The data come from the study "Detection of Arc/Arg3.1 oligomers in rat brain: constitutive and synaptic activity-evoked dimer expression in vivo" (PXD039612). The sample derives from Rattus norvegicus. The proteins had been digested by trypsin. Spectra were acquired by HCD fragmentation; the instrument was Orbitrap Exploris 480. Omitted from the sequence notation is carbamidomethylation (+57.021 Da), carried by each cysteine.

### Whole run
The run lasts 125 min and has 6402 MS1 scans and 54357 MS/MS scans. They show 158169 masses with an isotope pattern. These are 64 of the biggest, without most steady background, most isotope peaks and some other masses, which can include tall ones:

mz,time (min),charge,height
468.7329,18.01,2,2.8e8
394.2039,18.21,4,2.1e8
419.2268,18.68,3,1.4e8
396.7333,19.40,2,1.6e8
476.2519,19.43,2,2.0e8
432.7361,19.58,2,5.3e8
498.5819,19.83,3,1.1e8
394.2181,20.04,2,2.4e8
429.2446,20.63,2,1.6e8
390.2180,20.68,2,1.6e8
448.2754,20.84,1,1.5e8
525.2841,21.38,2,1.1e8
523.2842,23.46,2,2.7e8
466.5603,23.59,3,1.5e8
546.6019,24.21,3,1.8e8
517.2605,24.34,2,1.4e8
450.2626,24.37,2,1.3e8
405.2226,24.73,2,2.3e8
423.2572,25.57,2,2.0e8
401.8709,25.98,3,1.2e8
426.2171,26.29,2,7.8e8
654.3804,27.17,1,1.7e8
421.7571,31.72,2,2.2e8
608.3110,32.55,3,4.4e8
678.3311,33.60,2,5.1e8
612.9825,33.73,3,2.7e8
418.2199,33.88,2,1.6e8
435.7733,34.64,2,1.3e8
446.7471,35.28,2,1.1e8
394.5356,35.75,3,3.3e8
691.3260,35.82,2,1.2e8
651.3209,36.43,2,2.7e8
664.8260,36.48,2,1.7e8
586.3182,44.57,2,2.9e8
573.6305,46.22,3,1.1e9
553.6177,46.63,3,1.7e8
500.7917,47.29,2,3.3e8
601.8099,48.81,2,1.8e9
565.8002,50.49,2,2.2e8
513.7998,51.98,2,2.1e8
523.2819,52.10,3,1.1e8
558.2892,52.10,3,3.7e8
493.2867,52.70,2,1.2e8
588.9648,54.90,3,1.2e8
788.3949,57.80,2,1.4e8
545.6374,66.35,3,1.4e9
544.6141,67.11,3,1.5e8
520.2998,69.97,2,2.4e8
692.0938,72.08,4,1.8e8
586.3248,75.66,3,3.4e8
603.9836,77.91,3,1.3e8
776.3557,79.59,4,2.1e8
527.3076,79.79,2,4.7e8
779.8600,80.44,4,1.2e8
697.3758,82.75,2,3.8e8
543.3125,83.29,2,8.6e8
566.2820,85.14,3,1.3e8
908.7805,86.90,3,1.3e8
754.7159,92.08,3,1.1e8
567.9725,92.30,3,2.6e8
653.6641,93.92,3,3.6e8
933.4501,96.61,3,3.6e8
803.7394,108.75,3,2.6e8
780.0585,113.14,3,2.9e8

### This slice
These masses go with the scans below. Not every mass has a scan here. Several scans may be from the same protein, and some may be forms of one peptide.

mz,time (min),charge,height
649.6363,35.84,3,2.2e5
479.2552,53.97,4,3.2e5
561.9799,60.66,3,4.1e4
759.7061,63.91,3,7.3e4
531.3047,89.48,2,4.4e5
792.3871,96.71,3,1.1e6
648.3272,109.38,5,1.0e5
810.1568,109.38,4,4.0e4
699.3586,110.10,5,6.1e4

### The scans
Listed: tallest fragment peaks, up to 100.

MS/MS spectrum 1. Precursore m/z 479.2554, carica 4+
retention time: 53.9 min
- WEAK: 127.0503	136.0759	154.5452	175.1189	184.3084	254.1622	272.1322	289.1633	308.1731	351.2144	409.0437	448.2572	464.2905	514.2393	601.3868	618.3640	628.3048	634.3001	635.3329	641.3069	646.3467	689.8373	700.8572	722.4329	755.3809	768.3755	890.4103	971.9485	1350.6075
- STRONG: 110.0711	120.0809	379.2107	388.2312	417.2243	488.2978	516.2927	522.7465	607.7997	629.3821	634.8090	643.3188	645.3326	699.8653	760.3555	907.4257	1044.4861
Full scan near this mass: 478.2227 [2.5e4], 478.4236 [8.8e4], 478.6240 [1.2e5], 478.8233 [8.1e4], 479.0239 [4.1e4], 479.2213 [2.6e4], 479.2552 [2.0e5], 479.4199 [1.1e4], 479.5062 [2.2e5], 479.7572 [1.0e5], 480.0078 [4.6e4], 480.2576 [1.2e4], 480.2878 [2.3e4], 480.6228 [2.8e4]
Top hit: RPYVIAGLHFDQEVNR
Confidence: 0.99
Could also be: -
From: Ethanolamine-phosphate cytidylyltransferase (Pcyt2, O88637)
Assigned peaks: 110.0711 = immonium H, 120.0809 = immonium F, 136.0759 = immonium Y, 175.1189 = y1, 254.1622 = b2, 272.1322 = y2-NH3, 289.1633 = y2, 308.1731 = int GLH, 379.2107 = int AGLH, 388.2312 = y3, 417.2243 = b3, 488.2978 = a4, 514.2393 = y8-NH3 2+, 516.2927 = b4, 522.7465 = y8 2+, 601.3868 = a5, 607.7997 = y10 2+, 628.3048 = y5-NH3, 629.3821 = b5, 634.8090 = y11-NH3 2+, 643.3188 = y11 2+, 645.3326 = y5, 699.8653 = y12 2+, 755.3809 = b13-NH3 2+, 760.3555 = y6, 890.4103 = y7-NH3, 907.4257 = y7, 1044.4861 = y8

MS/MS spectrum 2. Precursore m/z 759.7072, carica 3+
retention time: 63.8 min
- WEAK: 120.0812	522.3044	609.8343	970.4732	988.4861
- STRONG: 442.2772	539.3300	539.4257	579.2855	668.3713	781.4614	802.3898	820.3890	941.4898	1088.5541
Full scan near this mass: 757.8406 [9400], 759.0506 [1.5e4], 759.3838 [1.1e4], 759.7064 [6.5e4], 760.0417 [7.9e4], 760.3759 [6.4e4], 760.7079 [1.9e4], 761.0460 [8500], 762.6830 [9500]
Top hit: SPLHSGPGSPAGGSFCLEPPGLR
Confidence: 0.90
Could also be: -
From: Sterile alpha motif domain-containing protein 14 (Samd14, Q5BJU3)
Assigned peaks: 120.0812 = immonium F, 442.2772 = y4, 522.3044 = y5-NH3, 539.3300 = y5, 579.2855 = b6, 668.3713 = y6, 781.4614 = y7, 802.3898 = b9-H2O, 820.3890 = b9, 941.4898 = y8, 970.4732 = b11-H2O, 988.4861 = b11, 1088.5541 = y9

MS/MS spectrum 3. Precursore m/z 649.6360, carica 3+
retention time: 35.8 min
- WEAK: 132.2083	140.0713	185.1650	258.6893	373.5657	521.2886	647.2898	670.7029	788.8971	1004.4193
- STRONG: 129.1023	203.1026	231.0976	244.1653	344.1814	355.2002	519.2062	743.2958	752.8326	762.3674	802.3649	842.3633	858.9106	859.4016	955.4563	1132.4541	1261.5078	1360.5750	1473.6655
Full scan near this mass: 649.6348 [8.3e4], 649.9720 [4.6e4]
Top hit: TEIVPDRDGSDPYEEPK
Confidence: 0.90
Could also be: -
From: Ethanolamine-phosphate cytidylyltransferase (Pcyt2, O88637)
Assigned peaks: 129.1023 = y1-H2O, 203.1026 = a2, 231.0976 = b2, 244.1653 = y2, 344.1814 = b3, 355.2002 = y3-H2O, 519.2062 = int PYEE, 752.8326 = y13 2+, 762.3674 = y6, 802.3649 = y14 2+, 858.9106 = y15 2+, 1004.4193 = y9-NH3

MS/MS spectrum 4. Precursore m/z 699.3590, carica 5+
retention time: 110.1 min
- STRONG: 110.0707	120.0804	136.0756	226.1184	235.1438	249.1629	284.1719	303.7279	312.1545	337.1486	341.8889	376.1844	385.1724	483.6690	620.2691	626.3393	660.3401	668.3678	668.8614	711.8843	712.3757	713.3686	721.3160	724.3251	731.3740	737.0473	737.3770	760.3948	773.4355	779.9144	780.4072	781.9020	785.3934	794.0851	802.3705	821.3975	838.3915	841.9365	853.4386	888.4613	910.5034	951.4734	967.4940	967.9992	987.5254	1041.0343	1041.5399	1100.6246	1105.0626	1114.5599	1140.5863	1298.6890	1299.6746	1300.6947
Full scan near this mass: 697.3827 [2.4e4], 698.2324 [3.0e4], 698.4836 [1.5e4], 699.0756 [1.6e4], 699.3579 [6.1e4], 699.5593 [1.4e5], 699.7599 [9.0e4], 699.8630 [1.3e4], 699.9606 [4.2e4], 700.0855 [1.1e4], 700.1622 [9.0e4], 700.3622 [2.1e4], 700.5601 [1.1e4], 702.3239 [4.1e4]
Top hit: EPQPGETVIYVAGAFDLFHIGHVDFLQEVHK
Confidence: 0.90
Could also be: -
From: Ethanolamine-phosphate cytidylyltransferase (Pcyt2, O88637)
Assigned peaks: 110.0707 = immonium H, 120.0804 = immonium F, 136.0756 = immonium Y, 284.1719 = y2, 337.1486 = b3-H2O, 376.1844 = int FDL, 385.1724 = int PGET, 620.2691 = b6-H2O, 626.3393 = y10 2+, 721.3160 = b7-H2O, 737.0473 = y19 3+, 737.3770 = y19 3+ iso1, 779.9144 = y13 2+, 838.3915 = b8, 853.4386 = y14 2+, 951.4734 = b9, 967.4940 = y16 2+, 967.9992 = y16 2+ iso1, 1041.0343 = y17 2+, 1041.5399 = y17 2+ iso1, 1105.0626 = y19 2+, 1114.5599 = b10, 1140.5863 = y20 2+

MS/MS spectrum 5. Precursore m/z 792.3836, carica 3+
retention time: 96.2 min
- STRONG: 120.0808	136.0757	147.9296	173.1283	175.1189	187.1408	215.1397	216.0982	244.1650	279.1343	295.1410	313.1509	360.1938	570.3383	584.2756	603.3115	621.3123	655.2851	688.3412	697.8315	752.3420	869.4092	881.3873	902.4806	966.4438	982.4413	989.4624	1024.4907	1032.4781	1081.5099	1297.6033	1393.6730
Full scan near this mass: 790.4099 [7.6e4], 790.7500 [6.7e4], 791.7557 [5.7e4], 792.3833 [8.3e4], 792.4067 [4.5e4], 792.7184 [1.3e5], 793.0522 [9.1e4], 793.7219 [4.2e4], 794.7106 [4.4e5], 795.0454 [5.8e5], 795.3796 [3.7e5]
Top hit: VLM[+15.9949]ASTSYLPSQVTEMFNQGR
Confidence: 0.90
Could also be: -
From: WD repeat domain phosphoinositide-interacting protein 2 (Wipi2, Q6AY57)
Assigned peaks: 120.0808 = immonium F, 136.0757 = immonium Y, 175.1189 = y1, 216.0982 = int SQ, 295.1410 = int PSQ-H2O, 313.1509 = int PSQ, 360.1938 = b3, 621.3123 = y5, 688.3412 = b7-H2O, 752.3420 = y6, 869.4092 = b8, 881.3873 = y7, 982.4413 = y8, 1081.5099 = y9, 1393.6730 = y12

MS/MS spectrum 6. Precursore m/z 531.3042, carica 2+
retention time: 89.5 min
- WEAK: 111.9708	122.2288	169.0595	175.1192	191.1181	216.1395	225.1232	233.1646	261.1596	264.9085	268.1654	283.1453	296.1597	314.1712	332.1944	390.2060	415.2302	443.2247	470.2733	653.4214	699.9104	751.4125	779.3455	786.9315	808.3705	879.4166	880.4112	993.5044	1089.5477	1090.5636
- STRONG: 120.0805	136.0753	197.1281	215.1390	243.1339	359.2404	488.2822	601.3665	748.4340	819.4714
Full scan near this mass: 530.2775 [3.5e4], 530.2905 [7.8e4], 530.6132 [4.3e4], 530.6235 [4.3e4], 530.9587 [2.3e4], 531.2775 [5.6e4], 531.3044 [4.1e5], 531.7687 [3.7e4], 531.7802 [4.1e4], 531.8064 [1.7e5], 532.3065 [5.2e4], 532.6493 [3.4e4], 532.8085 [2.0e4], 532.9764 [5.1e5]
Top hit: ELAFLEALR
Confidence: 0.99
Could also be: -
From: Ethanolamine-phosphate cytidylyltransferase (Pcyt2, O88637)
Assigned peaks: 120.0805 = immonium F, 175.1192 = y1, 215.1390 = a2, 225.1232 = b2-H2O, 233.1646 = int FL-CO, 243.1339 = b2, 261.1596 = int FL, 296.1597 = b3-H2O, 314.1712 = b3, 332.1944 = int LAF, 359.2404 = y3, 443.2247 = b4-H2O, 470.2733 = y4-H2O, 488.2822 = y4, 601.3665 = y5, 748.4340 = y6, 819.4714 = y7

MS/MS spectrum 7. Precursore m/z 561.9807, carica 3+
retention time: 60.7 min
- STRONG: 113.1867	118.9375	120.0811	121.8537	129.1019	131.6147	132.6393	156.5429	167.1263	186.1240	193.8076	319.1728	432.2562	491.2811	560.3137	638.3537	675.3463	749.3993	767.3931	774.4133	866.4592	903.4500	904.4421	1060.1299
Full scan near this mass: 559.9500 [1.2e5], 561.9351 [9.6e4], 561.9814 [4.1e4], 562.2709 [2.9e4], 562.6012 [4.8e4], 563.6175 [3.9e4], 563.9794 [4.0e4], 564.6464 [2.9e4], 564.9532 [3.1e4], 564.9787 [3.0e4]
Top hit: LKESLPIEVDQLSGR
Confidence: 0.90
Could also be: -
From: Oxidation resistance protein 1 (Oxr1, Q4V8B0)
Assigned peaks: 319.1728 = y3, 432.2562 = y4, 560.3137 = y5, 675.3463 = y6, 774.4133 = y7, 903.4500 = y8
Probably co-isolated: NVQAEEM[+15.9949]VEFSSGLK (3+, m/z 561.93): 491.2811 = y5, 638.3537 = y6, 767.3931 = y7, 866.4592 = y8

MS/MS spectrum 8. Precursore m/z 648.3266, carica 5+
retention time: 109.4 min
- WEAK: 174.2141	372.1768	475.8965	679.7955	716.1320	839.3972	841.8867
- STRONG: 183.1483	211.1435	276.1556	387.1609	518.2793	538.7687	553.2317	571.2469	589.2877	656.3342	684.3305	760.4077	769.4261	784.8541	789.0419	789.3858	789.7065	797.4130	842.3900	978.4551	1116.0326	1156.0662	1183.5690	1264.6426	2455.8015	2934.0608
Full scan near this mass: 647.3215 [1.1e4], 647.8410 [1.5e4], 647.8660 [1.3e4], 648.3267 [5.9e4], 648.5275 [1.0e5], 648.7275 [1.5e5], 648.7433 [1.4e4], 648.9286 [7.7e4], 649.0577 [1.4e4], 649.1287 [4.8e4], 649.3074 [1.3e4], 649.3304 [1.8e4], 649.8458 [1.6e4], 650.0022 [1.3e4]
Top hit: RDDPSIIPILYDHEHATFEDILEEIEK
Confidence: 0.90
Could also be: -
From: NMDA receptor synaptonuclear signaling and neuronal migration factor (Nsmf, Q9EPI6)
Assigned peaks: 183.1483 = int IP-CO, 211.1435 = int IP, 276.1556 = y2, 372.1768 = int LEE, 387.1609 = b3, 518.2793 = y4, 553.2317 = b5-H2O, 571.2469 = b5, 656.3342 = a6, 684.3305 = b6, 760.4077 = y6, 789.0419 = b20 3+, 797.4130 = b7, 1116.0326 = y18 2+, 1264.6426 = y10

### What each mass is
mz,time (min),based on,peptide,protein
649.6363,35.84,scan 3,TEIVPDRDGSDPYEEPK,Pcyt2
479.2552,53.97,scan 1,RPYVIAGLHFDQEVNR,Pcyt2
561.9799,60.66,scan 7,LKESLPIEVDQLSGR,Oxr1
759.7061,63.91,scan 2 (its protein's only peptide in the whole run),SPLHSGPGSPAGGSFCLEPPGLR,Samd14 (rests on one peptide)
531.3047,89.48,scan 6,ELAFLEALR,Pcyt2
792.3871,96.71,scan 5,VLM[+15.9949]ASTSYLPSQVTEMFNQGR,Wipi2
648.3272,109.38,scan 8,RDDPSIIPILYDHEHATFEDILEEIEK,Nsmf
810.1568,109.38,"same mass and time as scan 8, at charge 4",RDDPSIIPILYDHEHATFEDILEEIEK,Nsmf
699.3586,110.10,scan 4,EPQPGETVIYVAGAFDLFHIGHVDFLQEVHK,Pcyt2

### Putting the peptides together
- Scans 1, 3, 4 and 6: 4 peptides of Ethanolamine-phosphate cytidylyltransferase (Pcyt2, O88637). These scans cover residues 226-256, 260-275, 328-344 and 385-393 of its 404 residues.